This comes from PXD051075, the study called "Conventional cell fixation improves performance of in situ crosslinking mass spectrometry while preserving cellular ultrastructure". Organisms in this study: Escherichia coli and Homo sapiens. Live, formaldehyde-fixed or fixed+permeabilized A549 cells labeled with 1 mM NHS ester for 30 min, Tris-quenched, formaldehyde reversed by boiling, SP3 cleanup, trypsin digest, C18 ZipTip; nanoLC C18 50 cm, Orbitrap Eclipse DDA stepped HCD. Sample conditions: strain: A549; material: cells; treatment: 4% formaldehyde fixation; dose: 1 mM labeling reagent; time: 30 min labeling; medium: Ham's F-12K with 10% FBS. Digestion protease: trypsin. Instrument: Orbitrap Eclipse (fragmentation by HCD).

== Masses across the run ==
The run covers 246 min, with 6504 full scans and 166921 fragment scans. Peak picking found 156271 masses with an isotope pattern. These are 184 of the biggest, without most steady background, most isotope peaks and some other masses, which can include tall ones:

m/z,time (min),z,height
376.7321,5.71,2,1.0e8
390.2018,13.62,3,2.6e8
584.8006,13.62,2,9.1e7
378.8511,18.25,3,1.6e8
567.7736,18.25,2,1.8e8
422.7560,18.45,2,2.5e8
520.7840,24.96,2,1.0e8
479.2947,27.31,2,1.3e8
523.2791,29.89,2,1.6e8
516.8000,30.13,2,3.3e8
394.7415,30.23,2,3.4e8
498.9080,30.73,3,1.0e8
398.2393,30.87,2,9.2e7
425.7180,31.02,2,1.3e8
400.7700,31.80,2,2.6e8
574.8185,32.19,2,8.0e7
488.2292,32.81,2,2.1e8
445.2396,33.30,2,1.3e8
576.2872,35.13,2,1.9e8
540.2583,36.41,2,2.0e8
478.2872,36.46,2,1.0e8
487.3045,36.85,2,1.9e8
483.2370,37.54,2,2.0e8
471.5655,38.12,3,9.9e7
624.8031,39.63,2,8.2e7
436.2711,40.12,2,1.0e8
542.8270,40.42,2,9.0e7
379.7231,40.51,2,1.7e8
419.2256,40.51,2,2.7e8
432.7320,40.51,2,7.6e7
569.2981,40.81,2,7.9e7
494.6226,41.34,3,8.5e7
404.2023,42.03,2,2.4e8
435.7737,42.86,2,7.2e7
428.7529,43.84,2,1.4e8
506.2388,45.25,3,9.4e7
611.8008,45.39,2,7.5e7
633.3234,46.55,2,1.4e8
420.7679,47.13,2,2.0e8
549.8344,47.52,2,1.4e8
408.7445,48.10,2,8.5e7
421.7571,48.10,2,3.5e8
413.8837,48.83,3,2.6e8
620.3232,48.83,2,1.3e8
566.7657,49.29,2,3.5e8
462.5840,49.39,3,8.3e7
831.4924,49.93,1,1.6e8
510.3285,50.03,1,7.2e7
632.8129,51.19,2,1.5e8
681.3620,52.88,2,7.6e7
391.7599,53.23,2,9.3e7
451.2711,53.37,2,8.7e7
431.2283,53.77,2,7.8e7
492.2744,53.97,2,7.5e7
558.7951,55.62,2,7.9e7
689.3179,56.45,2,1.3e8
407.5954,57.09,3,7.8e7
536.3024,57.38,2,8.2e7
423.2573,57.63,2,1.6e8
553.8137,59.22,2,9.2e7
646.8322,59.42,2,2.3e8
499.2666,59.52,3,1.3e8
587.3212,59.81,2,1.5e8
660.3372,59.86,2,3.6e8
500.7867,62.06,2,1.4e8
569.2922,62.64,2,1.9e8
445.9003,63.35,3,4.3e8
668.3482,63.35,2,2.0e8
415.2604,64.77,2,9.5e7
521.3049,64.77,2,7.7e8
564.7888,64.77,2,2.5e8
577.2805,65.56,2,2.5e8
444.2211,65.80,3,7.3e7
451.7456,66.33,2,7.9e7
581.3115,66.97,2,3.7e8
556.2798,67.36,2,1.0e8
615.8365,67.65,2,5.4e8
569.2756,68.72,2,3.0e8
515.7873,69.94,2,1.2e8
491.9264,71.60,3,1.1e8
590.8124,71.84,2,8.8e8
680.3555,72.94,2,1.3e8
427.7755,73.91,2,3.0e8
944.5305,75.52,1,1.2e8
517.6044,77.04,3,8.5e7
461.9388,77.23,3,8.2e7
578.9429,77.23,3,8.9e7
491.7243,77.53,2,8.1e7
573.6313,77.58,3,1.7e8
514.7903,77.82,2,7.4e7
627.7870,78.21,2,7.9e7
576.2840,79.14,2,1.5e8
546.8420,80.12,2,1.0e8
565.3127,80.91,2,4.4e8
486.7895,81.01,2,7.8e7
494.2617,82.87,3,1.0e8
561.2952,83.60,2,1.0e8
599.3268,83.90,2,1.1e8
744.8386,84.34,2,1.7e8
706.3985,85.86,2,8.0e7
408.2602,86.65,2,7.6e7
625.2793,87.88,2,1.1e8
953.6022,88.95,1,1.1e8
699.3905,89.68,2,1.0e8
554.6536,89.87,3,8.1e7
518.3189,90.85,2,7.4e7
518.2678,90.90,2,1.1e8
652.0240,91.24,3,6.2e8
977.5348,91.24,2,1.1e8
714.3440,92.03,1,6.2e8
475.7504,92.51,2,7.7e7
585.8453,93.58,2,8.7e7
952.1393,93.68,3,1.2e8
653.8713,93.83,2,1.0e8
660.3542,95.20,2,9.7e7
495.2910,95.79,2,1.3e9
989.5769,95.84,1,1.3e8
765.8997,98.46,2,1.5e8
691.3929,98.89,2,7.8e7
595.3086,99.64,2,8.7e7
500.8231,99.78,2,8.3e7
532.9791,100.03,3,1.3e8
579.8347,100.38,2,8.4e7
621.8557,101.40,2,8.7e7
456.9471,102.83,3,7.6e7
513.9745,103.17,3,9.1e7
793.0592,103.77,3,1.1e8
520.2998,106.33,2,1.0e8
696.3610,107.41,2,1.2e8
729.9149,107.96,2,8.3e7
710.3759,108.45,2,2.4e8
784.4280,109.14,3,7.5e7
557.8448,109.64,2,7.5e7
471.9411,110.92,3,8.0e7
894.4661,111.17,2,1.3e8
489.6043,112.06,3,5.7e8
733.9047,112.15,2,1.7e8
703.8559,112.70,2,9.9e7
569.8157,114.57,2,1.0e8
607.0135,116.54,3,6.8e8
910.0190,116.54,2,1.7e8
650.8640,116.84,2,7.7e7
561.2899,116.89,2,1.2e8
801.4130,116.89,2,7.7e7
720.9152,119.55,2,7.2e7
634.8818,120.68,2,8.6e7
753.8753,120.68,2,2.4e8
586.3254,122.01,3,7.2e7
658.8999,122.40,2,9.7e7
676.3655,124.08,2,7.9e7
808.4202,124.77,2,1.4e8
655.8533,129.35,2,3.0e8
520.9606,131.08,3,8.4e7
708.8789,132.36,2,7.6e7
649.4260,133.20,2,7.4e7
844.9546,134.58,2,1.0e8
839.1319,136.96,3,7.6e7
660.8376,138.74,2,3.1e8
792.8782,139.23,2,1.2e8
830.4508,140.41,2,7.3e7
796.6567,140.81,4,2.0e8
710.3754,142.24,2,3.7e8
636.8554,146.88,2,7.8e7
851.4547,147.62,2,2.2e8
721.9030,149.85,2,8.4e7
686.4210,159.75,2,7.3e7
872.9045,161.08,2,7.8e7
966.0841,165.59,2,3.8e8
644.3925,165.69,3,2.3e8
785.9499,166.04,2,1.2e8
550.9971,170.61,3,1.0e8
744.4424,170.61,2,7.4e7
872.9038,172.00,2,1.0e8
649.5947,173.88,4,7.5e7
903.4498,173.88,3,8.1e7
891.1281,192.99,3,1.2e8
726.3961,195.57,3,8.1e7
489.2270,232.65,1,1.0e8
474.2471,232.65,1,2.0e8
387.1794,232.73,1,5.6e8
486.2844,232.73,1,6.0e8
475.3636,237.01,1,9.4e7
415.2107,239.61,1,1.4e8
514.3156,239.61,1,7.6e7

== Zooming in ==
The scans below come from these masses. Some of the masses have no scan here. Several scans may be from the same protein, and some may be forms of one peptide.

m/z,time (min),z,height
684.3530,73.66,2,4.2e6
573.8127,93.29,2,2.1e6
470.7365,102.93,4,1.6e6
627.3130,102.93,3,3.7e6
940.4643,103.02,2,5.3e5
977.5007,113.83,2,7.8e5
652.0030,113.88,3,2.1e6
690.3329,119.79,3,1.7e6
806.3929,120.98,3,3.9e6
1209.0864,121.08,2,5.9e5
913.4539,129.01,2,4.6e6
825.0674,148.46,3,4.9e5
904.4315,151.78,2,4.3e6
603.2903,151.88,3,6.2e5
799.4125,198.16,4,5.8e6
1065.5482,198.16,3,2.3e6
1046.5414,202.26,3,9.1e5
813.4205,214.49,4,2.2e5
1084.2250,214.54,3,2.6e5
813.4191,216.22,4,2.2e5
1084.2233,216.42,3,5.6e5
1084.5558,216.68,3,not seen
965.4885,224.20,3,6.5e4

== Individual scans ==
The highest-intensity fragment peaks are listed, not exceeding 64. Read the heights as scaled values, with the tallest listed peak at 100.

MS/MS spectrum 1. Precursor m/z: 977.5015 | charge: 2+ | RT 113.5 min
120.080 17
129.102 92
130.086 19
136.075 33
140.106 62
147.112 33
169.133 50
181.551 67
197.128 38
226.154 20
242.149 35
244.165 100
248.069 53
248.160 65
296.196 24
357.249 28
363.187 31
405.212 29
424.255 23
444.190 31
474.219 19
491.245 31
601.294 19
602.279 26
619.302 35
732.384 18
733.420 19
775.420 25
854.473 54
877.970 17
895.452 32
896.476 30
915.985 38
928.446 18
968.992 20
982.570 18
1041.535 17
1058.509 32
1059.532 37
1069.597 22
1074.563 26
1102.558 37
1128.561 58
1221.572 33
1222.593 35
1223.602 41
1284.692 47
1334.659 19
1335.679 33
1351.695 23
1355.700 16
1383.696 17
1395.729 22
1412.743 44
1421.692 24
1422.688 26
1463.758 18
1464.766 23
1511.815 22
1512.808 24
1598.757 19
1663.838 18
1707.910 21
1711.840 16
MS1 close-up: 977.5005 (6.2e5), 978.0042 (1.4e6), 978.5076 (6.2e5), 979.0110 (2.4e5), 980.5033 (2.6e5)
Fragment assignments: 129.102 y1-H2O; 130.086 y1-NH3; 136.075 imm(Y); 147.112 y1; 248.160 y2; 363.187 y3; 405.212 int YGK(+56.03); 474.219 y4-NH3; 491.245 y4; 601.294 y5-H2O; 602.279 y5-NH3; 619.302 y5; 732.384 y6; 733.420 b6; 895.452 y7; 896.476 b7; 968.992 precursor-NH3^2; 1041.535 b8-H2O; 1058.509 y8; 1221.572 y9; 1334.659 y10; 1335.679 b10; 1421.692 y11; 1422.688 y11 M+1; 1463.758 b11; 1464.766 b11 M+1
Hits:
1. KYGK(+56.03)SLYYYIQQDTK, 60%
2. K(+56.03)YGKSLYYYIQQDTK, 30%
Protein: Annexin A2 (ANXA2, P07355) (or a close relative)

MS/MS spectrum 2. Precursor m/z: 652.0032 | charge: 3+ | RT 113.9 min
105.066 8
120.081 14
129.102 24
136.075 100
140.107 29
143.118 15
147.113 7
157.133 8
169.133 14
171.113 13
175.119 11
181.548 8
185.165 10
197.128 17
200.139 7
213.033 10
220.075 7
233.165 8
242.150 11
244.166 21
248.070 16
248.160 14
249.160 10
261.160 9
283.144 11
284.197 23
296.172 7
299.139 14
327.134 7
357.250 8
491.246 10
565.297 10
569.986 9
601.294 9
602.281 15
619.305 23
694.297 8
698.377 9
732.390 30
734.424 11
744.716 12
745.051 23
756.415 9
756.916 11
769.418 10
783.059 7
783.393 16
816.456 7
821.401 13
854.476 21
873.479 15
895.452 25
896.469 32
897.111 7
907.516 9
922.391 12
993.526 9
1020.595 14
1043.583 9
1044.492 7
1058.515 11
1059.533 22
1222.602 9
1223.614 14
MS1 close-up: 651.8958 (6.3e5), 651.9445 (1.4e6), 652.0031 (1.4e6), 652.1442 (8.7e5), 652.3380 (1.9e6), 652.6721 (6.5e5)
Fragment assignments: 129.102 y1-H2O; 136.075 imm(Y); 147.113 y1; 248.160 y2; 491.246 y4; 601.294 y5-H2O; 602.281 y5-NH3; 619.305 y5; 732.390 y6; 895.452 y7; 1058.515 y8; 1222.602 b9; 1223.614 b9 M+1
Hits:
1. KYGK(+56.03)SLYYYIQQDTK, 45%
2. K(+56.03)YGKSLYYYIQQDTK, 40%
3. another sequence or form, 15%
Protein: Annexin A2 (ANXA2, P07355) (or a close relative)

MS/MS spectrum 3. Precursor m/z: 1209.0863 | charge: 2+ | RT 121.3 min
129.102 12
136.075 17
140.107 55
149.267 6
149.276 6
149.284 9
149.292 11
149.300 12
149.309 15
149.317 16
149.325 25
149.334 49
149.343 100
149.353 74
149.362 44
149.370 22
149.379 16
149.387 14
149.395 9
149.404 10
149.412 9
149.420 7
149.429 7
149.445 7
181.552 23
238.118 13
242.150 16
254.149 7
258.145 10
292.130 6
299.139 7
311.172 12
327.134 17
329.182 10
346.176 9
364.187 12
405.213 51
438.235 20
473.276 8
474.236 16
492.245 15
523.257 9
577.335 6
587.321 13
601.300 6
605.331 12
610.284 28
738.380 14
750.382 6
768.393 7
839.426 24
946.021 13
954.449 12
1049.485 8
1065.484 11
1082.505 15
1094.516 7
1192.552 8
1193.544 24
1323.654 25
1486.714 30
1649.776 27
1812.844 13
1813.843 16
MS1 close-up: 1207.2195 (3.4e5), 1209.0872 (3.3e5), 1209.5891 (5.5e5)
Fragment assignments: 129.102 y1-H2O; 136.075 imm(Y); 258.145 y2-NH3; 311.172 int GK(+56.03)S-H2O; 329.182 int GK(+56.03)S; 346.176 int SLY-H2O; 364.187 int SLY; 405.213 b3; 438.235 y3; 474.236 b4-H2O; 492.245 b4; 577.335 a5; 587.321 b5-H2O; 605.331 b5; 610.284 y5; 738.380 y6; 750.382 b6-H2O; 768.393 b6; 839.426 y7; 954.449 y8; 1065.484 y9-NH3; 1082.505 y9; 1094.516 b8; 1192.552 y10-H2O; 1193.544 y10-NH3; 1323.654 y11; 1486.714 y12; 1649.776 y13; 1812.844 y14; 1813.843 y14 M+1
Hits:
1. YGK(+56.03)SLYYYIQQDTKGDYQK, 90%
Protein: Annexin A2 (ANXA2, P07355) (or a close relative)

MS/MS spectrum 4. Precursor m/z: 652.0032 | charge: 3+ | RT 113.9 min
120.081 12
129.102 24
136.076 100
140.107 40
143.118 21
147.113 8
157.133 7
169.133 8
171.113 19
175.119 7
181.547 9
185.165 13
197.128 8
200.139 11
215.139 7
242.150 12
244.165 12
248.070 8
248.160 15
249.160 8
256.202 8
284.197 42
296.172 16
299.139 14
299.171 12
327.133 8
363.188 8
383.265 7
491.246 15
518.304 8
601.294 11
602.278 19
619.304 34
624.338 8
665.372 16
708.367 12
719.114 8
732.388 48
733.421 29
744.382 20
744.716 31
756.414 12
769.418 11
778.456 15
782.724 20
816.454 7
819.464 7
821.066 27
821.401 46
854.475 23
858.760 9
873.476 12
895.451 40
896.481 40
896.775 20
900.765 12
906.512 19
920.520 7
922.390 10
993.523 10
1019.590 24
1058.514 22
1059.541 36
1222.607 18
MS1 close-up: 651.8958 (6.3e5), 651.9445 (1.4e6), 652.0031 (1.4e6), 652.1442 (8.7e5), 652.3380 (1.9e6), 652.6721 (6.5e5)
Fragment assignments: 129.102 y1-H2O; 136.076 imm(Y); 147.113 y1; 248.160 y2; 363.188 y3; 491.246 y4; 601.294 y5-H2O; 602.278 y5-NH3; 619.304 y5; 732.388 y6; 733.421 b6; 895.451 y7; 896.481 b7; 1058.514 y8; 1059.541 b8; 1222.607 b9
Hits:
1. KYGK(+56.03)SLYYYIQQDTK, 50%
2. K(+56.03)YGKSLYYYIQQDTK, 40%
Protein: Annexin A2 (ANXA2, P07355) (or a close relative)

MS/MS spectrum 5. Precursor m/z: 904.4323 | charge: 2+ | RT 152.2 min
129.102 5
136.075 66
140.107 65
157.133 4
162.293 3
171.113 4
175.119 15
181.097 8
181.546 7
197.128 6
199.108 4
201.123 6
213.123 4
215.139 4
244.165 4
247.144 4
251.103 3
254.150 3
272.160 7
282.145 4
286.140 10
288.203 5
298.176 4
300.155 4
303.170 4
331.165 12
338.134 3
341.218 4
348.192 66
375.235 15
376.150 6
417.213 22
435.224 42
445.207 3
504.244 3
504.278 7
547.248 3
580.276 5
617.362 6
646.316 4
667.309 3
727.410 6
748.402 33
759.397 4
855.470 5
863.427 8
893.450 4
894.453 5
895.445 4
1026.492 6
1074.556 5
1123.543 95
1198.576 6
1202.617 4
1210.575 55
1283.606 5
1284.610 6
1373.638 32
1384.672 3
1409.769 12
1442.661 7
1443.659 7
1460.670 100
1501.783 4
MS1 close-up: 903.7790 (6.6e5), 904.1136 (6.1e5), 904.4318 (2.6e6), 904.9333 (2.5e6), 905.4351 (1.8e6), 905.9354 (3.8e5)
Fragment assignments: 136.075 imm(Y); 175.119 y1; 201.123 int SI; 244.165 int K(+56.03)S-CO; 251.103 int SY; 254.150 int K(+56.03)S-H2O; 272.160 int K(+56.03)S; 288.203 y2; 331.165 b2-NH3; 338.134 int SYS; 348.192 b2; 375.235 y3; 376.150 int PYD; 417.213 b3-H2O; 435.224 b3; 504.278 y4; 580.276 b4-H2O; 617.362 y5; 667.309 b5-H2O; 748.402 y6; 863.427 y7; 1026.492 y8; 1123.543 y9; 1210.575 y10; 1373.638 y11; 1442.661 y12-H2O; 1443.659 y12-H2O M+1; 1460.670 y12
Hits:
1. YK(+56.03)SYSPYDMLESIR, 90%
Protein: Annexin A2 (ANXA2, P07355) (or a close relative)

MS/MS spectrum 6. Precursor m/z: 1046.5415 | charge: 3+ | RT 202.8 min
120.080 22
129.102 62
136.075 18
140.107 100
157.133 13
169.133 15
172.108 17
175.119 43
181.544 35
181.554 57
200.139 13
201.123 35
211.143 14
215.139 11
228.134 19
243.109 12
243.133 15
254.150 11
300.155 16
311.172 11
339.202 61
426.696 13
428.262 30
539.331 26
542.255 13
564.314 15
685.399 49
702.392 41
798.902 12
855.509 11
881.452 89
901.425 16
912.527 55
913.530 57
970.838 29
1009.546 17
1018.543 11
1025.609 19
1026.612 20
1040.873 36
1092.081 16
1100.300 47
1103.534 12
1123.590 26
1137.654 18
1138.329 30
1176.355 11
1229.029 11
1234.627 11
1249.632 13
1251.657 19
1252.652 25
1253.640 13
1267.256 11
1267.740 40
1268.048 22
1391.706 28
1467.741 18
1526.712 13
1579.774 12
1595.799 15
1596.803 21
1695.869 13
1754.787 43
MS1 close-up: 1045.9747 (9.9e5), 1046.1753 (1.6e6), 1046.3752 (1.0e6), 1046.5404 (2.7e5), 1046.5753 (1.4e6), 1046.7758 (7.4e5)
Fragment assignments: 120.080 imm(F); 136.075 imm(Y); 175.119 y1; 201.123 a2; 339.202 b3-H2O; 881.452 y7; 1009.546 y8; 1040.873 precursor-NH3^3; 1103.534 b10; 1123.590 y9; 1234.627 y10-NH3; 1251.657 y10; 1252.652 y10 M+1; 1467.741 y12; 1595.799 y13; 1596.803 y13 M+1
Hits:
1. EVKGDLENAFLNLVQCIQNKPLYFADR, 90%
Protein: Annexin A2 (ANXA2, P07355)

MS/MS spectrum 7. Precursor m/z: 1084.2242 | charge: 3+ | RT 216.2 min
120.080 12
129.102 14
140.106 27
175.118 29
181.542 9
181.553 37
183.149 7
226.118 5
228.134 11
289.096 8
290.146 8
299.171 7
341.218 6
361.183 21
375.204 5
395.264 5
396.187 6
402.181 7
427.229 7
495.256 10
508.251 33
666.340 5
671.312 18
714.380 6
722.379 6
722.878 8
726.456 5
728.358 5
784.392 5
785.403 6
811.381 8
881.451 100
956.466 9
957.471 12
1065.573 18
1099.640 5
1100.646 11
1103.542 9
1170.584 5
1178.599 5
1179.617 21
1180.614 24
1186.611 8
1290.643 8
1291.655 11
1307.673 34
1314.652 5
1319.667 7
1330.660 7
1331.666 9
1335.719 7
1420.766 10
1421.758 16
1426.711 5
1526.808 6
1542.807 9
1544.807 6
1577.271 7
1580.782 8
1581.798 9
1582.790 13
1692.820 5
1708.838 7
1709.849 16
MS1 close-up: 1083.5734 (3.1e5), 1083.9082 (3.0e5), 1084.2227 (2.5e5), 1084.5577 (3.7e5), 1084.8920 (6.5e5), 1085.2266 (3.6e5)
Relative to scan 6, this peptide measures about 113.05 Da heavier. Recurring here: that scan's b10, y1 and y7. Moved by the same mass: that scan's y12 to 1580.782, y13 to 1708.838.
Fragment assignments: 120.080 imm(F); 175.118 y1; 228.134 int LN; 289.096 int QC(+57.02); 290.146 y2; 299.171 int NK(+56.03); 341.218 int LNL; 361.183 y3; 375.204 int FLN; 395.264 int K(+56.03)PL; 402.181 int QC(+57.02)I; 427.229 int QNK(+56.03); 495.256 int LYFA; 508.251 y4; 671.312 y5; 722.379 b13^2; 722.878 b13^2 M+1; 784.392 y6; 881.451 y7; 956.466 b9; 1065.573 y8; 1103.542 b10; 1179.617 y9; 1180.614 y9 M+1; 1290.643 y10-NH3; 1291.655 y10-NH3 M+1; 1307.673 y10; 1330.660 b12; 1331.666 b12 M+1; 1420.766 y11; 1421.758 y11 M+1; 1426.711 b13-NH3; 1542.807 b14; 1580.782 y12; 1581.798 y12 M+1; 1582.790 y12 M+2; 1708.838 y13
Hits:
1. EVKGDLENAFLNLVQC(+57.02)IQNK(+56.03)PLYFADR, 90%
Protein: Annexin A2 (ANXA2, P07355)

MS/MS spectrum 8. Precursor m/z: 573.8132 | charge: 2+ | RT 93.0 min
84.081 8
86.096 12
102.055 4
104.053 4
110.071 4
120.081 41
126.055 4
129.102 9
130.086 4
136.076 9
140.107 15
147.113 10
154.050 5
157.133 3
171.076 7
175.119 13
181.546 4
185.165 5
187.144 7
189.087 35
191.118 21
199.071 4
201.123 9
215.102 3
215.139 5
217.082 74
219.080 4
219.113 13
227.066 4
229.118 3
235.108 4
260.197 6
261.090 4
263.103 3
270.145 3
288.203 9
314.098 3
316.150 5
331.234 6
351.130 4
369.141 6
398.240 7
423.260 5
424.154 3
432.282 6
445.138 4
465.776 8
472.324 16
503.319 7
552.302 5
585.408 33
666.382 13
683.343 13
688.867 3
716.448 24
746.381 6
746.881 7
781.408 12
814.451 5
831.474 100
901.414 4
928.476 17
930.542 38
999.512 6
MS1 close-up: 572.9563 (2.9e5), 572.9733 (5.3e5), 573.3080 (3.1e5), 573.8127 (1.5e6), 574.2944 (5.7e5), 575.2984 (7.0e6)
Fragment assignments: 86.096 imm(L/I); 102.055 imm(E); 104.053 imm(M); 175.119 y1; 189.087 a2; 199.071 b2-H2O; 201.123 int EV-CO; 215.102 int VD; 217.082 b2; 229.118 int EV; 288.203 y2; 316.150 b3; 465.776 y7^2; 472.324 y3; 585.408 y4; 716.448 y5; 814.451 y6-NH3; 831.474 y6; 930.542 y7
Hits:
1. SEVDMLK(+56.03)IR, 90%
Protein: Annexin A2 (ANXA2, P07355) (or a close relative)

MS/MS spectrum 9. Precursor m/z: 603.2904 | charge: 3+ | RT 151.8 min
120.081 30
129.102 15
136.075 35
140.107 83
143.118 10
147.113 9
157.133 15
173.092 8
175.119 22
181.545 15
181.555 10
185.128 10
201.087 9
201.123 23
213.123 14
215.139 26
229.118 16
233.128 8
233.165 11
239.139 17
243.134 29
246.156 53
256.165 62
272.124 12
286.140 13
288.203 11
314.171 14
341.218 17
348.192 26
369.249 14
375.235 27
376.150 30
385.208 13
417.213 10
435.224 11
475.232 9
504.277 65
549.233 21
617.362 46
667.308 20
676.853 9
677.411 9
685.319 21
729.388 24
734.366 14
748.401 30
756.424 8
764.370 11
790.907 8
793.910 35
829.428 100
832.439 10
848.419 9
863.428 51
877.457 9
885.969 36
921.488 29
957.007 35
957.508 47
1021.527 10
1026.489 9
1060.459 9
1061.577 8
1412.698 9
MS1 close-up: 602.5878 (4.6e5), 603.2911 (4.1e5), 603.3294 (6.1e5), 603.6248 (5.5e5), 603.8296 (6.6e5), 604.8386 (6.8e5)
Same neutral mass as scan 5, at another charge and at about the same time. Recurring here: scan 5's y1, y2, y3, y4, y5, y6, y7 and y8.
Fragment assignments: 136.075 imm(Y); 175.119 y1; 288.203 y2; 348.192 b2; 375.235 y3; 376.150 int PYD; 417.213 b3-H2O; 435.224 b3; 504.277 y4; 617.362 y5; 667.308 b5-H2O; 685.319 b5; 748.401 y6; 863.428 y7; 1026.489 y8; 1060.459 b8
Hits:
1. YK(+56.03)SYSPYDMLESIR, 85%
2. another sequence or form, 15%
Protein: Annexin A2 (ANXA2, P07355) (or a close relative)

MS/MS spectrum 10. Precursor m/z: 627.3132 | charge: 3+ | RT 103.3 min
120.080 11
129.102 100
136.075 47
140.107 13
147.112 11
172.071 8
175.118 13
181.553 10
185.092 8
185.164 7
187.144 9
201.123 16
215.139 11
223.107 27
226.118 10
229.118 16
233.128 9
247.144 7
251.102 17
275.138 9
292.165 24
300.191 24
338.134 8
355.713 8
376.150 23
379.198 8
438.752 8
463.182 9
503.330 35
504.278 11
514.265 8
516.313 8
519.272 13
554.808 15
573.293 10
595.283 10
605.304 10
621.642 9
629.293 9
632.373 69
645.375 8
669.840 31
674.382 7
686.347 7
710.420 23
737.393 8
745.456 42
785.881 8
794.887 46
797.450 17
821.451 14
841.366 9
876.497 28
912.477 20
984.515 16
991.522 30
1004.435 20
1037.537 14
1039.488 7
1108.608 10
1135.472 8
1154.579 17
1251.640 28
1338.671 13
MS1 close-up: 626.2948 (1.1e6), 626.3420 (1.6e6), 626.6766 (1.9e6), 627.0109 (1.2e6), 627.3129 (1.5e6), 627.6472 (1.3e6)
Fragment assignments: 129.102 y1-H2O; 136.075 imm(Y); 147.112 y1; 185.092 int SP; 201.123 int SI; 223.107 int SY-CO; 251.102 int SY; 275.138 b2-NH3; 292.165 b2; 338.134 int SYS; 376.150 int PYD; 379.198 b3; 438.752 y7^2; 463.182 int SPYD; 503.330 y4; 621.642 precursor-NH3^3; 629.293 b5; 632.373 y5; 669.840 y11^2; 745.456 y6; 785.881 y13-H2O^2; 794.887 y13^2; 876.497 y7; 991.522 y8; 1004.435 b8; 1135.472 b9; 1154.579 y9; 1251.640 y10; 1338.671 y11
Hits:
1. YKSYSPYDMLESIRK, 99%
Protein: Annexin A2 (ANXA2, P07355) (or a close relative)

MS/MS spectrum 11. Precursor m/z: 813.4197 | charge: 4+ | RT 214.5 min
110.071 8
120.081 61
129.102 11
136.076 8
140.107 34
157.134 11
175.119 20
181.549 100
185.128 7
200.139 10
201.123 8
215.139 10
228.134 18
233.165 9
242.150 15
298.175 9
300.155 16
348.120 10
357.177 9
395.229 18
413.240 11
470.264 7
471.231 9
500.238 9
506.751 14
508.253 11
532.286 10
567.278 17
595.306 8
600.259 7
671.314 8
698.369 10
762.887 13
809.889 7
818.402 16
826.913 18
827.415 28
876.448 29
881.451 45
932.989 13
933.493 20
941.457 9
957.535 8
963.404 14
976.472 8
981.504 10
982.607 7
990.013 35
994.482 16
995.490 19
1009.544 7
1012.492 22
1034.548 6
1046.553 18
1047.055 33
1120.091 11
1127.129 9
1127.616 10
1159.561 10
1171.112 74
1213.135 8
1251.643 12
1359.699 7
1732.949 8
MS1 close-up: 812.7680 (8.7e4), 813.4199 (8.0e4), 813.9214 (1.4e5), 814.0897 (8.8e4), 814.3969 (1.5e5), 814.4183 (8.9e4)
Fragment assignments: 120.081 imm(F); 136.076 imm(Y); 175.119 y1; 200.139 int LN-CO; 201.123 a2; 228.134 int LN; 242.150 int K(+56.03)G; 357.177 int K(+56.03)GD; 395.229 b3-H2O; 413.240 b3; 470.264 b4; 471.231 b8^2; 506.751 b9^2; 508.253 y4; 567.278 b5-H2O; 671.314 y5; 698.369 b6; 762.887 y12^2; 818.402 y13-NH3^2; 826.913 y13^2; 827.415 b7; 876.448 y14^2; 881.451 y7; 932.989 y15^2; 933.493 y15^2 M+1; 941.457 b8; 981.504 y16-NH3^2; 990.013 y16^2; 994.482 b9-H2O; 995.490 b9-H2O M+1; 1009.544 y8; 1012.492 b9; 1046.553 y17^2; 1047.055 y17^2 M+1; 1120.091 y18^2; 1159.561 b10; 1251.643 y10
Hits:
1. EVK(+56.03)GDLENAFLNLVQC(+57.02)IQNKPLYFADR, 40%
2. another sequence or form, 60%
Protein: Annexin A2 (ANXA2, P07355), if the peptide is right

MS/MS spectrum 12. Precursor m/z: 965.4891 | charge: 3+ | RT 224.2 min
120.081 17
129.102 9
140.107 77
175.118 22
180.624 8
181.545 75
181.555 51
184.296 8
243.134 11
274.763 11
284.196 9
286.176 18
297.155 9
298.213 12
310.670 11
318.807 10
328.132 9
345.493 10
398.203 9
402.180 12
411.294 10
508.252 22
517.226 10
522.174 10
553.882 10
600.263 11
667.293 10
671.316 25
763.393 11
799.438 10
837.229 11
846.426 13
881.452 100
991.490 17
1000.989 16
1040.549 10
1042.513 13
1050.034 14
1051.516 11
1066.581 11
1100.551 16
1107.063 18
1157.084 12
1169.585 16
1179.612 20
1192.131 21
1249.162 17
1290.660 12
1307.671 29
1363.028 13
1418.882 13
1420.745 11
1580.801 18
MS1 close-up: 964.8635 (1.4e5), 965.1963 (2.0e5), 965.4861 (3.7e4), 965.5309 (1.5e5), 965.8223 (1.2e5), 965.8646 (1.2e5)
Fragment assignments: 120.081 imm(F); 175.118 y1; 402.180 int QC(+57.02)I; 508.252 y4; 600.263 b6; 671.316 y5; 846.426 y13-NH3^2; 881.452 y7; 1169.585 b11-NH3; 1179.612 y9; 1290.660 y10-NH3; 1307.671 y10; 1420.745 y11; 1580.801 y12
Hits:
1. GDLENAFLNLVQC(+57.02)IQNK(+56.03)PLYFADR, 40%
2. another sequence or form, 60%
Protein: Annexin A2 (ANXA2, P07355), if the peptide is right

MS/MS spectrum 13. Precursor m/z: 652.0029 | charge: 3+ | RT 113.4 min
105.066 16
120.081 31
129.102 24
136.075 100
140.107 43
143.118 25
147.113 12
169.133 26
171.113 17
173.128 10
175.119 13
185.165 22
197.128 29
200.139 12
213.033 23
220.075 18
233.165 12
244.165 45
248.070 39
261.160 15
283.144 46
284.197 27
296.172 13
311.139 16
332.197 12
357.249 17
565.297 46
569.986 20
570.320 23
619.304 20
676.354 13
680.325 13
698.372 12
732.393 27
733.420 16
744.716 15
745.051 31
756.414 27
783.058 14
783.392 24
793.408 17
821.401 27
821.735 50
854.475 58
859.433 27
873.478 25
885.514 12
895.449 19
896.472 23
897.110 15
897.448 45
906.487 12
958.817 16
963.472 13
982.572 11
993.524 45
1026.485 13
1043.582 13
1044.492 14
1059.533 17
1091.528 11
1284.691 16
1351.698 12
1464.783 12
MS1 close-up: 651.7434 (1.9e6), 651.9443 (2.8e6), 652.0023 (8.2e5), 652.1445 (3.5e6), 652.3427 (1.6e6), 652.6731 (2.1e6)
Fragment assignments: 129.102 y1-H2O; 136.075 imm(Y); 147.113 y1; 619.304 y5; 732.393 y6; 733.420 b6; 895.449 y7; 896.472 b7; 1059.533 b8
Hits:
1. K(+56.03)YGKSLYYYIQQDTK, 30%
2. KYGK(+56.03)SLYYYIQQDTK, 10%
3. another sequence or form, 60%
Protein: Annexin A2 (ANXA2, P07355) (or a close relative), if the peptide is right

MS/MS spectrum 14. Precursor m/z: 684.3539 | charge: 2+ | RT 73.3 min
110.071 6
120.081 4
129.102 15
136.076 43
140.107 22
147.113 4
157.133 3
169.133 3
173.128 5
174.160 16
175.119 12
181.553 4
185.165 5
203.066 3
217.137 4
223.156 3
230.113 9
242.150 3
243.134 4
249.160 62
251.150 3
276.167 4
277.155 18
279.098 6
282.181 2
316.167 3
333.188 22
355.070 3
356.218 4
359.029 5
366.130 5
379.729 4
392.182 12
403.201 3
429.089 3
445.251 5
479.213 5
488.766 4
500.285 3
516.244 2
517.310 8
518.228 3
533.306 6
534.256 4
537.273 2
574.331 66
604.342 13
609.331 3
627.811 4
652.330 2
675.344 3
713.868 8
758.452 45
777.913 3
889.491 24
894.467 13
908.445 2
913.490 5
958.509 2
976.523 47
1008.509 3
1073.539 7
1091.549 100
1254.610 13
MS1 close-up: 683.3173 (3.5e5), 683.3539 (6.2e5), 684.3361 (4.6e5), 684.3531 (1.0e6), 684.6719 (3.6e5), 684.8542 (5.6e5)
Fragment assignments: 136.076 imm(Y); 175.119 y1; 203.066 int DS; 242.150 int K(+56.03)G; 249.160 a2; 276.167 y2; 277.155 b2; 279.098 int YD; 316.167 int MK(+56.03); 333.188 y3; 366.130 int YDS; 379.729 y6^2; 392.182 b3; 403.201 int SMK(+56.03); 445.251 y7^2; 479.213 b4; 488.766 y8^2; 500.285 y4-NH3; 517.310 y4; 518.228 int DSMK(+56.03); 537.273 y9-H2O^2; 574.331 y5; 627.811 y10^2; 675.344 precursor-H2O^2; 758.452 y6; 889.491 y7; 958.509 y8-H2O; 976.523 y8; 1073.539 y9-H2O; 1091.549 y9; 1254.610 y10
Hits:
1. LYDSMK(+56.03)GK(+56.03)GTR, 90%
Protein: Annexin A2 (ANXA2, P07355) (or a close relative)

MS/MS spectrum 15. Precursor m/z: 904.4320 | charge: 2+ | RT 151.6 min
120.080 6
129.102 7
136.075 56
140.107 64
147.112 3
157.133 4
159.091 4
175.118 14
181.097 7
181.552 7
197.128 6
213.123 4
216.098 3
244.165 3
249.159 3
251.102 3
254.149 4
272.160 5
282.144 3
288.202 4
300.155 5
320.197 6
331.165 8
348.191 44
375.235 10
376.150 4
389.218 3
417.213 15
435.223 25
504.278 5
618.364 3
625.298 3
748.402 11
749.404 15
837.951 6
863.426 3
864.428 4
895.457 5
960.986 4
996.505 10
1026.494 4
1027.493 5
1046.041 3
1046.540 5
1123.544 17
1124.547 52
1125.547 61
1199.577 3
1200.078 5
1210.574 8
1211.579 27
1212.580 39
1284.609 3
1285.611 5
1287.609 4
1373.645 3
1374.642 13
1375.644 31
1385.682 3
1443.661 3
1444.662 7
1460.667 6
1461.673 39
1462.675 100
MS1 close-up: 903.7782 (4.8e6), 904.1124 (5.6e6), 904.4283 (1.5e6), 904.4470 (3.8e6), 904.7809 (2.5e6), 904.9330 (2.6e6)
Same neutral mass as scan 9, at another charge and at about the same time. Recurring here: scan 9's b3, y1, y2, y3, y4, y6, y7 and y8.
Fragment assignments: 136.075 imm(Y); 175.118 y1; 288.202 y2; 320.197 a2; 331.165 b2-NH3; 348.191 b2; 375.235 y3; 376.150 int PYD; 417.213 b3-H2O; 435.223 b3; 504.278 y4; 748.402 y6; 863.426 y7; 1026.494 y8; 1123.544 y9; 1210.574 y10; 1373.645 y11; 1460.667 y12
Hits:
1. YK(+56.03)SYSPYDMLESIR, 90%
Protein: Annexin A2 (ANXA2, P07355) (or a close relative)

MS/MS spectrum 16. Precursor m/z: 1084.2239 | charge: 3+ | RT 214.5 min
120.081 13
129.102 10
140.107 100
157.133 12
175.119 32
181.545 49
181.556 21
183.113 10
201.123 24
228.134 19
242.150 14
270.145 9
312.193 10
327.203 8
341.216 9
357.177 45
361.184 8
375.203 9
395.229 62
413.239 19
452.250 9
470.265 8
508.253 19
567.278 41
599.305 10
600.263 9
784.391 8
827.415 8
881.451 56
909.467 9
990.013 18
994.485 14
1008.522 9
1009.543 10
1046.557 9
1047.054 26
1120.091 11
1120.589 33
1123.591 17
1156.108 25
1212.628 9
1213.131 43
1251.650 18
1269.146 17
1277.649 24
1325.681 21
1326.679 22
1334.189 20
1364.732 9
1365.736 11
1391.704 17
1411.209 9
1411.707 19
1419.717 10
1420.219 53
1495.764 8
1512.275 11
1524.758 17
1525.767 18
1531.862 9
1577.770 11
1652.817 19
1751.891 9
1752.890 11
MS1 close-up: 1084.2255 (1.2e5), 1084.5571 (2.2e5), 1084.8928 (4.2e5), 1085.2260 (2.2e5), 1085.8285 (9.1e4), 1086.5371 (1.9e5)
The same precursor as scan 7, but 2 min earlier. A modification may sit on another residue here, which would move the fragments between the two sites. The peaks in common include that scan's y1, y3, y4, y6 and y7.
Fragment assignments: 120.081 imm(F); 175.119 y1; 201.123 a2; 327.203 int NLV; 341.216 int VK(+56.03)G; 357.177 int K(+56.03)GD; 361.184 y3; 375.203 int FLN; 395.229 b3-H2O; 413.239 b3; 452.250 b4-H2O; 470.265 b4; 508.253 y4; 567.278 b5-H2O; 784.391 y6; 827.415 b7; 881.451 y7; 990.013 y16^2; 994.485 b9-H2O; 1009.543 y8; 1046.557 y17^2; 1120.091 y18^2; 1123.591 y9; 1212.628 y20^2; 1251.650 y10; 1364.732 y11; 1365.736 y11 M+1; 1411.209 y24-NH3^2; 1411.707 y24-NH3^2 M+1; 1419.717 y24^2; 1524.758 y12; 1525.767 y12 M+1; 1652.817 y13; 1751.891 y14; 1752.890 y14 M+1
Hits:
1. EVK(+56.03)GDLENAFLNLVQC(+57.02)IQNKPLYFADR, 90%
Protein: Annexin A2 (ANXA2, P07355)

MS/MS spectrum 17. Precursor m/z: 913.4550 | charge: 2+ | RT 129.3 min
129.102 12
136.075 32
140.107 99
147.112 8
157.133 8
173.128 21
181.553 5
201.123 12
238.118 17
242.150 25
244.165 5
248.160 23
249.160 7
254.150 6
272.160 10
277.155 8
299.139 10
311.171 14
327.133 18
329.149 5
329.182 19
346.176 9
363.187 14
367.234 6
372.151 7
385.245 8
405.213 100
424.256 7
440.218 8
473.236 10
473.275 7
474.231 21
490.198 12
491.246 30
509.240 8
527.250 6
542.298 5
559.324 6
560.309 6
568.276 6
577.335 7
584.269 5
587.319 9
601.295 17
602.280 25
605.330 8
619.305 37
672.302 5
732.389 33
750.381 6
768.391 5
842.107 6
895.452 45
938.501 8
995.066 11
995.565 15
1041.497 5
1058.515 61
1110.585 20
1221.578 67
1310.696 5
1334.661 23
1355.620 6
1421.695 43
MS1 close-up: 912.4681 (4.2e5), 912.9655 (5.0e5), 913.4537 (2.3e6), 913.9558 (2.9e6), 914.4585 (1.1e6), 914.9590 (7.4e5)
Against scan 3, the neutral mass is about 591.26 Da lighter. Recurring here: that scan's b3, b5 and b6. Moved by the same mass: that scan's y6 to 147.112 (y1 here), y7 to 248.160 (y2 here), y8 to 363.187 (y3 here), y9 to 491.246 (y4 here), y11 to 732.389 (y6 here).
Fragment assignments: 129.102 y1-H2O; 136.075 imm(Y); 147.112 y1; 173.128 int SL-CO; 201.123 int SL; 242.150 int GK(+56.03); 244.165 int K(+56.03)S-CO; 248.160 y2; 249.160 int LY-CO; 254.150 int K(+56.03)S-H2O; 272.160 int K(+56.03)S; 277.155 int LY; 299.139 int YY-CO; 311.171 int GK(+56.03)S-H2O; 327.133 int YY; 329.182 int GK(+56.03)S; 363.187 y3; 367.234 int K(+56.03)SL-H2O; 372.151 int QQD; 385.245 int K(+56.03)SL; 405.213 b3; 440.218 int LYY; 473.236 y4-H2O; 474.231 b4-H2O; 490.198 int YYY; 491.246 y4; 527.250 int SLYY; 568.276 int YYIQ; 577.335 a5; 587.319 b5-H2O; 601.295 y5-H2O; 602.280 y5-NH3; 605.330 b5; 619.305 y5; 732.389 y6; 750.381 b6-H2O; 768.391 b6; 895.452 y7; 1041.497 y8-NH3; 1058.515 y8; 1221.578 y9; 1334.661 y10; 1421.695 y11
Hits:
1. YGK(+56.03)SLYYYIQQDTK, 90%
Protein: Annexin A2 (ANXA2, P07355) (or a close relative)

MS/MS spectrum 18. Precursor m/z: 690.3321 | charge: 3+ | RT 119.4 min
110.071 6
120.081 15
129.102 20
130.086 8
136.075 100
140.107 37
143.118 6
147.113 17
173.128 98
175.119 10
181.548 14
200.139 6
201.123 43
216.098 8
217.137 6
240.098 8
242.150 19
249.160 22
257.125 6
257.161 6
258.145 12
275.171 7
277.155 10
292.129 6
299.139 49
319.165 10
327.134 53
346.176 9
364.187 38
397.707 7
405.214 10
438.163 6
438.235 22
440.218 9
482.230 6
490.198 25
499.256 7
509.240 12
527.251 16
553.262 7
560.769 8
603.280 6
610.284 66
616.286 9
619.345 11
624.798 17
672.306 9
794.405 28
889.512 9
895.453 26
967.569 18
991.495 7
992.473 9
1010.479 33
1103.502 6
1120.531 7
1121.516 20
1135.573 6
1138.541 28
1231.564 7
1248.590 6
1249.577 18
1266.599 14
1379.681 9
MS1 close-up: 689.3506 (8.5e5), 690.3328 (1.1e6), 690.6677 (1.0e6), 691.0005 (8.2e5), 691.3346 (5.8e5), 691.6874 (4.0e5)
Against scan 3, this peptide measures about 348.18 Da lighter. Shared peaks include scan 3's y3 and y5. Moved by the same mass: that scan's y12 to 1138.541 (y9 here).
Fragment assignments: 129.102 y1-H2O; 130.086 y1-NH3; 136.075 imm(Y); 147.113 y1; 173.128 a2; 201.123 b2; 242.150 int IQ; 249.160 int LY-CO; 257.125 int QQ; 257.161 y2-H2O; 258.145 y2-NH3; 275.171 y2; 277.155 int LY; 292.129 int YQ; 299.139 int YY-CO; 327.134 int YY; 346.176 b3-H2O; 364.187 b3; 397.707 y6^2; 405.214 int YIQ; 438.235 y3; 440.218 int LYY; 490.198 int YYY; 499.256 a4; 509.240 b4-H2O; 527.251 b4; 553.262 y4; 560.769 y9-H2O^2; 603.280 int LYYY; 610.284 y5; 624.798 y10-H2O^2; 672.306 b5-H2O; 794.405 y6; 895.453 y7; 992.473 y8-H2O; 1010.479 y8; 1120.531 y9-H2O; 1121.516 y9-NH3; 1138.541 y9; 1248.590 y10-H2O; 1249.577 y10-NH3; 1266.599 y10; 1379.681 y11
Hits:
1. SLYYYIQQDTK(+56.03)GDYQK, 90%
Protein: Annexin A2 (ANXA2, P07355) (or a close relative)

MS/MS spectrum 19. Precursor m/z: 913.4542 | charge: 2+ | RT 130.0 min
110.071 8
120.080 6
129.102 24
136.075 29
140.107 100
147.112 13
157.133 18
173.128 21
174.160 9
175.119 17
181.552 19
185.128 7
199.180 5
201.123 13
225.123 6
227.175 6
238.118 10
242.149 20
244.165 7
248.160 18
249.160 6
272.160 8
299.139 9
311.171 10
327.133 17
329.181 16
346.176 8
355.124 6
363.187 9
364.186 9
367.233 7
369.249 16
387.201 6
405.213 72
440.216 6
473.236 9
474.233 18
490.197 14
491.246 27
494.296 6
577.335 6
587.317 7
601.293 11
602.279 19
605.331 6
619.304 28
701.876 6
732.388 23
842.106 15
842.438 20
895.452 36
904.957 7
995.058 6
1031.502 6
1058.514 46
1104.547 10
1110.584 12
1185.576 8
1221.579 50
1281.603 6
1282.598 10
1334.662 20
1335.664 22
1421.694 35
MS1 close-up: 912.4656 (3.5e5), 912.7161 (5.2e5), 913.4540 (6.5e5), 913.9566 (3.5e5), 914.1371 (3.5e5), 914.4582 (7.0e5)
The same precursor as scan 17. The peaks in common include scan 17's y4, y5, y6, y7, y8, y9, y10 and y11.
Fragment assignments: 129.102 y1-H2O; 136.075 imm(Y); 147.112 y1; 173.128 int SL-CO; 201.123 int SL; 242.149 int GK(+56.03); 244.165 int K(+56.03)S-CO; 248.160 y2; 272.160 int K(+56.03)S; 299.139 int YY-CO; 311.171 int GK(+56.03)S-H2O; 327.133 int YY; 329.181 int GK(+56.03)S; 346.176 int SLY-H2O; 363.187 y3; 364.186 int SLY; 387.201 b3-H2O; 405.213 b3; 440.216 int LYY; 473.236 y4-H2O; 474.233 b4-H2O; 490.197 int YYY; 491.246 y4; 577.335 a5; 587.317 b5-H2O; 601.293 y5-H2O; 602.279 y5-NH3; 605.331 b5; 619.304 y5; 732.388 y6; 895.452 y7; 1058.514 y8; 1221.579 y9; 1334.662 y10; 1335.664 b10; 1421.694 y11
Hits:
1. YGK(+56.03)SLYYYIQQDTK, 90%
Protein: Annexin A2 (ANXA2, P07355) (or a close relative)

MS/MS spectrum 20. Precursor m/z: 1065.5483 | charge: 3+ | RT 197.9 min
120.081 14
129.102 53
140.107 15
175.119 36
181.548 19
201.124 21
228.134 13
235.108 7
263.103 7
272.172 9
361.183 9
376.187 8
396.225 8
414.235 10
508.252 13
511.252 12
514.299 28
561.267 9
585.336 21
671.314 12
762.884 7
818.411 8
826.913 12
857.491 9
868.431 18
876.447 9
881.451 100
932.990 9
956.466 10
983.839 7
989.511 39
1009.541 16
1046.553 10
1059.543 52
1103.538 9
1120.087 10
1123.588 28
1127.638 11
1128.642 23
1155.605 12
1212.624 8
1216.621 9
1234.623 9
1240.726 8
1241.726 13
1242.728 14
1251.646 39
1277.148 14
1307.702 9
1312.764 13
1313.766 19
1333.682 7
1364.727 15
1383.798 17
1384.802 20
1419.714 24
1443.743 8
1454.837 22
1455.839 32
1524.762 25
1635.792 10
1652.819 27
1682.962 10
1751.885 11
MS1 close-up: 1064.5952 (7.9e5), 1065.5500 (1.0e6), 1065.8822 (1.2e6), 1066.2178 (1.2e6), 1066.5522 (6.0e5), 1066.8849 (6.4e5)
Compared with scan 6, the neutral mass is about 57.02 Da heavier. The peaks in common include scan 6's b10, y1, y7, y8, y9 and y10. Shifted by that mass: scan 6's y12 to 1524.762, y13 to 1652.819.
Fragment assignments: 120.081 imm(F); 175.119 y1; 201.124 a2; 228.134 int LN; 361.183 y3; 396.225 b4-H2O; 414.235 b4; 508.252 y4; 511.252 b5-H2O; 671.314 y5; 762.884 y12^2; 826.913 y13^2; 876.447 y14^2; 881.451 y7; 932.990 y15^2; 956.466 b9; 989.511 y25^3; 1009.541 y8; 1046.553 y17^2; 1059.543 precursor-H2O^3; 1103.538 b10; 1120.087 y18^2; 1123.588 y9; 1155.605 y19^2; 1212.624 y20^2; 1216.621 b11; 1234.623 y10-NH3; 1251.646 y10; 1277.148 y21^2; 1333.682 y22^2; 1364.727 y11; 1419.714 y24^2; 1443.743 b13; 1524.762 y12; 1635.792 y13-NH3; 1652.819 y13; 1751.885 y14
Hits:
1. EVKGDLENAFLNLVQC(+57.02)IQNKPLYFADR, 99%
Protein: Annexin A2 (ANXA2, P07355)

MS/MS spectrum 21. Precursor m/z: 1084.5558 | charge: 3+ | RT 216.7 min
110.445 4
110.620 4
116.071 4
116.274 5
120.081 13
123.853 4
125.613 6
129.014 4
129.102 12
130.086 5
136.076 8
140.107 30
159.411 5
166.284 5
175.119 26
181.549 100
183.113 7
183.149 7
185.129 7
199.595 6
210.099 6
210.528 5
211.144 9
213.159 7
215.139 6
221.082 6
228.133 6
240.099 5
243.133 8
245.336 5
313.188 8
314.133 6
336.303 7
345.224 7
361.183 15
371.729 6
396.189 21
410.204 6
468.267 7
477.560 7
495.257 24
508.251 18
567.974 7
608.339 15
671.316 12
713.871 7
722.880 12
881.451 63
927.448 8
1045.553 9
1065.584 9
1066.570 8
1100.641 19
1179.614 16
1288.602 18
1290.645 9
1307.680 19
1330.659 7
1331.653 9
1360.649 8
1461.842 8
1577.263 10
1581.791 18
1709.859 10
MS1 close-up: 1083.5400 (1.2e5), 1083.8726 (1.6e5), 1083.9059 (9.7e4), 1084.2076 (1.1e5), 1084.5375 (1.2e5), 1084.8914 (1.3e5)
Fragment assignments: 120.081 imm(F); 136.076 imm(Y); 175.119 y1; 361.183 y3; 495.257 int LYFA; 508.251 y4; 671.316 y5; 713.871 b13-NH3^2; 881.451 y7; 1066.570 y8; 1330.659 b12; 1331.653 b12 M+1; 1581.791 y12; 1709.859 y13
Hits:
1. EVKGDLENAFLNLVQC(+57.02)IQNK(+57.02)PLYFADR, 40%
2. another sequence or form, 60%
Protein: Annexin A2 (ANXA2, P07355), if the peptide is right

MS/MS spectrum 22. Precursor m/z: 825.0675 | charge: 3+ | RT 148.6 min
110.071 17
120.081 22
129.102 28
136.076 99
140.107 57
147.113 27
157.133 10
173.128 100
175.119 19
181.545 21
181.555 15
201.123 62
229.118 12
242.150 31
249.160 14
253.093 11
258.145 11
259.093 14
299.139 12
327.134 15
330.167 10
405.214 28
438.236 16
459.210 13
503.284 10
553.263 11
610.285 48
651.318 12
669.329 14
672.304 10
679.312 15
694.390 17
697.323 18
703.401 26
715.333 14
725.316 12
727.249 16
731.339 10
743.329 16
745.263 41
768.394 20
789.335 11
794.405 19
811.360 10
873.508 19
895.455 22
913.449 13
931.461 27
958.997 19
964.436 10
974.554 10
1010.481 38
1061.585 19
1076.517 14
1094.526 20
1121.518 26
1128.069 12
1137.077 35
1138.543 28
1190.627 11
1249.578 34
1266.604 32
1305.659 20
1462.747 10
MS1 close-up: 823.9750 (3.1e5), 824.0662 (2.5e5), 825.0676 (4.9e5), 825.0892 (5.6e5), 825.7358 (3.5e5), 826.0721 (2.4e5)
Relative to scan 3, the neutral mass is about 56.02 Da heavier. Recurring here: that scan's b3, b6, b8, y3 and y5. Shifted by that mass: scan 3's y6 to 794.405, y7 to 895.455, y8 to 1010.481, y9 to 1138.543.
Fragment assignments: 129.102 y1-H2O; 136.076 imm(Y); 147.113 y1; 258.145 y2-NH3; 405.214 b3; 438.236 y3; 553.263 y4; 610.285 y5; 768.394 b6; 794.405 y6; 895.455 y7; 913.449 b7-H2O; 931.461 b7; 1010.481 y8; 1076.517 b8-H2O; 1094.526 b8; 1121.518 y9-NH3; 1138.543 y9; 1249.578 y10-NH3; 1266.604 y10
Hits:
1. YGK(+56.03)SLYYYIQQDTK(+56.03)GDYQK, 90%
Protein: Annexin A2 (ANXA2, P07355) (or a close relative)

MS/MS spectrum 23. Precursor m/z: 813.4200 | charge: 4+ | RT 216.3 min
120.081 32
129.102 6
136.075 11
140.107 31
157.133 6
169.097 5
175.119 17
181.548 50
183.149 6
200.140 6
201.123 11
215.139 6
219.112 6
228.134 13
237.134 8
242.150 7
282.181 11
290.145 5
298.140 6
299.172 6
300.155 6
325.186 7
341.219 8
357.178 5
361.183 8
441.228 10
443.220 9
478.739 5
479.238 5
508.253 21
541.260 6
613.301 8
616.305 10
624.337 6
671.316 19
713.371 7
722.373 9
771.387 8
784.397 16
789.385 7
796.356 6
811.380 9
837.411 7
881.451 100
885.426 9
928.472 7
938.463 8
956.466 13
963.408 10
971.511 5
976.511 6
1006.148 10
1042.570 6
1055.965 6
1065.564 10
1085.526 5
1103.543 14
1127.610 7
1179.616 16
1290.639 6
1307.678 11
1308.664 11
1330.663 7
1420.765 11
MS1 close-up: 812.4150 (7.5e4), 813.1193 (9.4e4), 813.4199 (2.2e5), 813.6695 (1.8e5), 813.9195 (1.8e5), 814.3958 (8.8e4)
The same neutral mass as scan 7, at another charge and at about the same time. Recurring here: scan 7's y4, y5, y6, y7, y8, y9, y10 and y11.
Fragment assignments: 120.081 imm(F); 136.075 imm(Y); 175.119 y1; 200.140 int LN-CO; 201.123 a2; 219.112 int AF; 228.134 int LN; 242.150 int IQ; 282.181 int K(+56.03)P; 290.145 y2; 299.172 int NK(+56.03); 341.219 int LNL; 357.178 int LEN; 361.183 y3; 441.228 y7^2; 443.220 b8^2; 478.739 b9^2; 479.238 b9^2 M+1; 508.253 y4; 624.337 b6-H2O; 671.316 y5; 713.371 b13-H2O^2; 722.373 b13^2; 771.387 b7; 784.397 y6; 881.451 y7; 885.426 b8; 928.472 a9; 938.463 b9-H2O; 956.466 b9; 1065.564 y8; 1085.526 b10-H2O; 1103.543 b10; 1179.616 y9; 1290.639 y10-NH3; 1307.678 y10; 1330.663 b12; 1420.765 y11
Hits:
1. EVKGDLENAFLNLVQC(+57.02)IQNK(+56.03)PLYFADR, 90%
Protein: Annexin A2 (ANXA2, P07355)

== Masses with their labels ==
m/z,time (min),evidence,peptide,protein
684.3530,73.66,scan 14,LYDSMK(+56.03)GK(+56.03)GTR,ANXA2 (or a close relative)
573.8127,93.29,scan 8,SEVDMLK(+56.03)IR,ANXA2 (or a close relative)
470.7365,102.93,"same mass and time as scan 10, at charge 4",YKSYSPYDMLESIRK,ANXA2 (or a close relative)
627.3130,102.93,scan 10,YKSYSPYDMLESIRK,ANXA2 (or a close relative)
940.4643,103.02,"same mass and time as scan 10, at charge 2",YKSYSPYDMLESIRK,ANXA2 (or a close relative)
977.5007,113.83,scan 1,KYGK(+56.03)SLYYYIQQDTK (site uncertain),ANXA2 (or a close relative)
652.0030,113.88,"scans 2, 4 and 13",KYGK(+56.03)SLYYYIQQDTK (site uncertain),ANXA2 (or a close relative)
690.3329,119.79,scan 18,SLYYYIQQDTK(+56.03)GDYQK,ANXA2 (or a close relative)
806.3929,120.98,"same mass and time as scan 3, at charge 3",YGK(+56.03)SLYYYIQQDTKGDYQK,ANXA2 (or a close relative)
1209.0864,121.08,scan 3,YGK(+56.03)SLYYYIQQDTKGDYQK,ANXA2 (or a close relative)
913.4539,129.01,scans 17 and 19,YGK(+56.03)SLYYYIQQDTK,ANXA2 (or a close relative)
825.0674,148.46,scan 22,YGK(+56.03)SLYYYIQQDTK(+56.03)GDYQK,ANXA2 (or a close relative)
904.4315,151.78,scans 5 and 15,YK(+56.03)SYSPYDMLESIR,ANXA2 (or a close relative)
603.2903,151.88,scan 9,YK(+56.03)SYSPYDMLESIR,ANXA2 (or a close relative)
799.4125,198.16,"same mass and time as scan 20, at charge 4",EVKGDLENAFLNLVQC(+57.02)IQNKPLYFADR,ANXA2
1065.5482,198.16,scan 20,EVKGDLENAFLNLVQC(+57.02)IQNKPLYFADR,ANXA2
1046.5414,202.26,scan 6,EVKGDLENAFLNLVQCIQNKPLYFADR,ANXA2
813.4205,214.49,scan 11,EVK(+56.03)GDLENAFLNLVQC(+57.02)IQNKPLYFADR (only a guess),"ANXA2, if the peptide is right"
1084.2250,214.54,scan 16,EVK(+56.03)GDLENAFLNLVQC(+57.02)IQNKPLYFADR,ANXA2
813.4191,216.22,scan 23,EVKGDLENAFLNLVQC(+57.02)IQNK(+56.03)PLYFADR,ANXA2
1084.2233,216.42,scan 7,EVKGDLENAFLNLVQC(+57.02)IQNK(+56.03)PLYFADR,ANXA2
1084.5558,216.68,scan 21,EVKGDLENAFLNLVQC(+57.02)IQNK(+57.02)PLYFADR (only a guess),"ANXA2, if the peptide is right"
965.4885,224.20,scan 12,GDLENAFLNLVQC(+57.02)IQNK(+56.03)PLYFADR (only a guess),"ANXA2, if the peptide is right"

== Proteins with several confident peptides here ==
- Scans 1, 2, 3, 4, 5, 6, 7, 8, 9, 10, 14, 15, 16, 17, 18, 19, 20, 22 and 23: 9 peptides of Annexin A2 (ANXA2, P07355). These scans cover residues 232-284, 296-304 and 310-329 of its 339 residues. 8 of the peptides could also come from a close relative. Scans 11, 12, 13 and 21 may belong here too.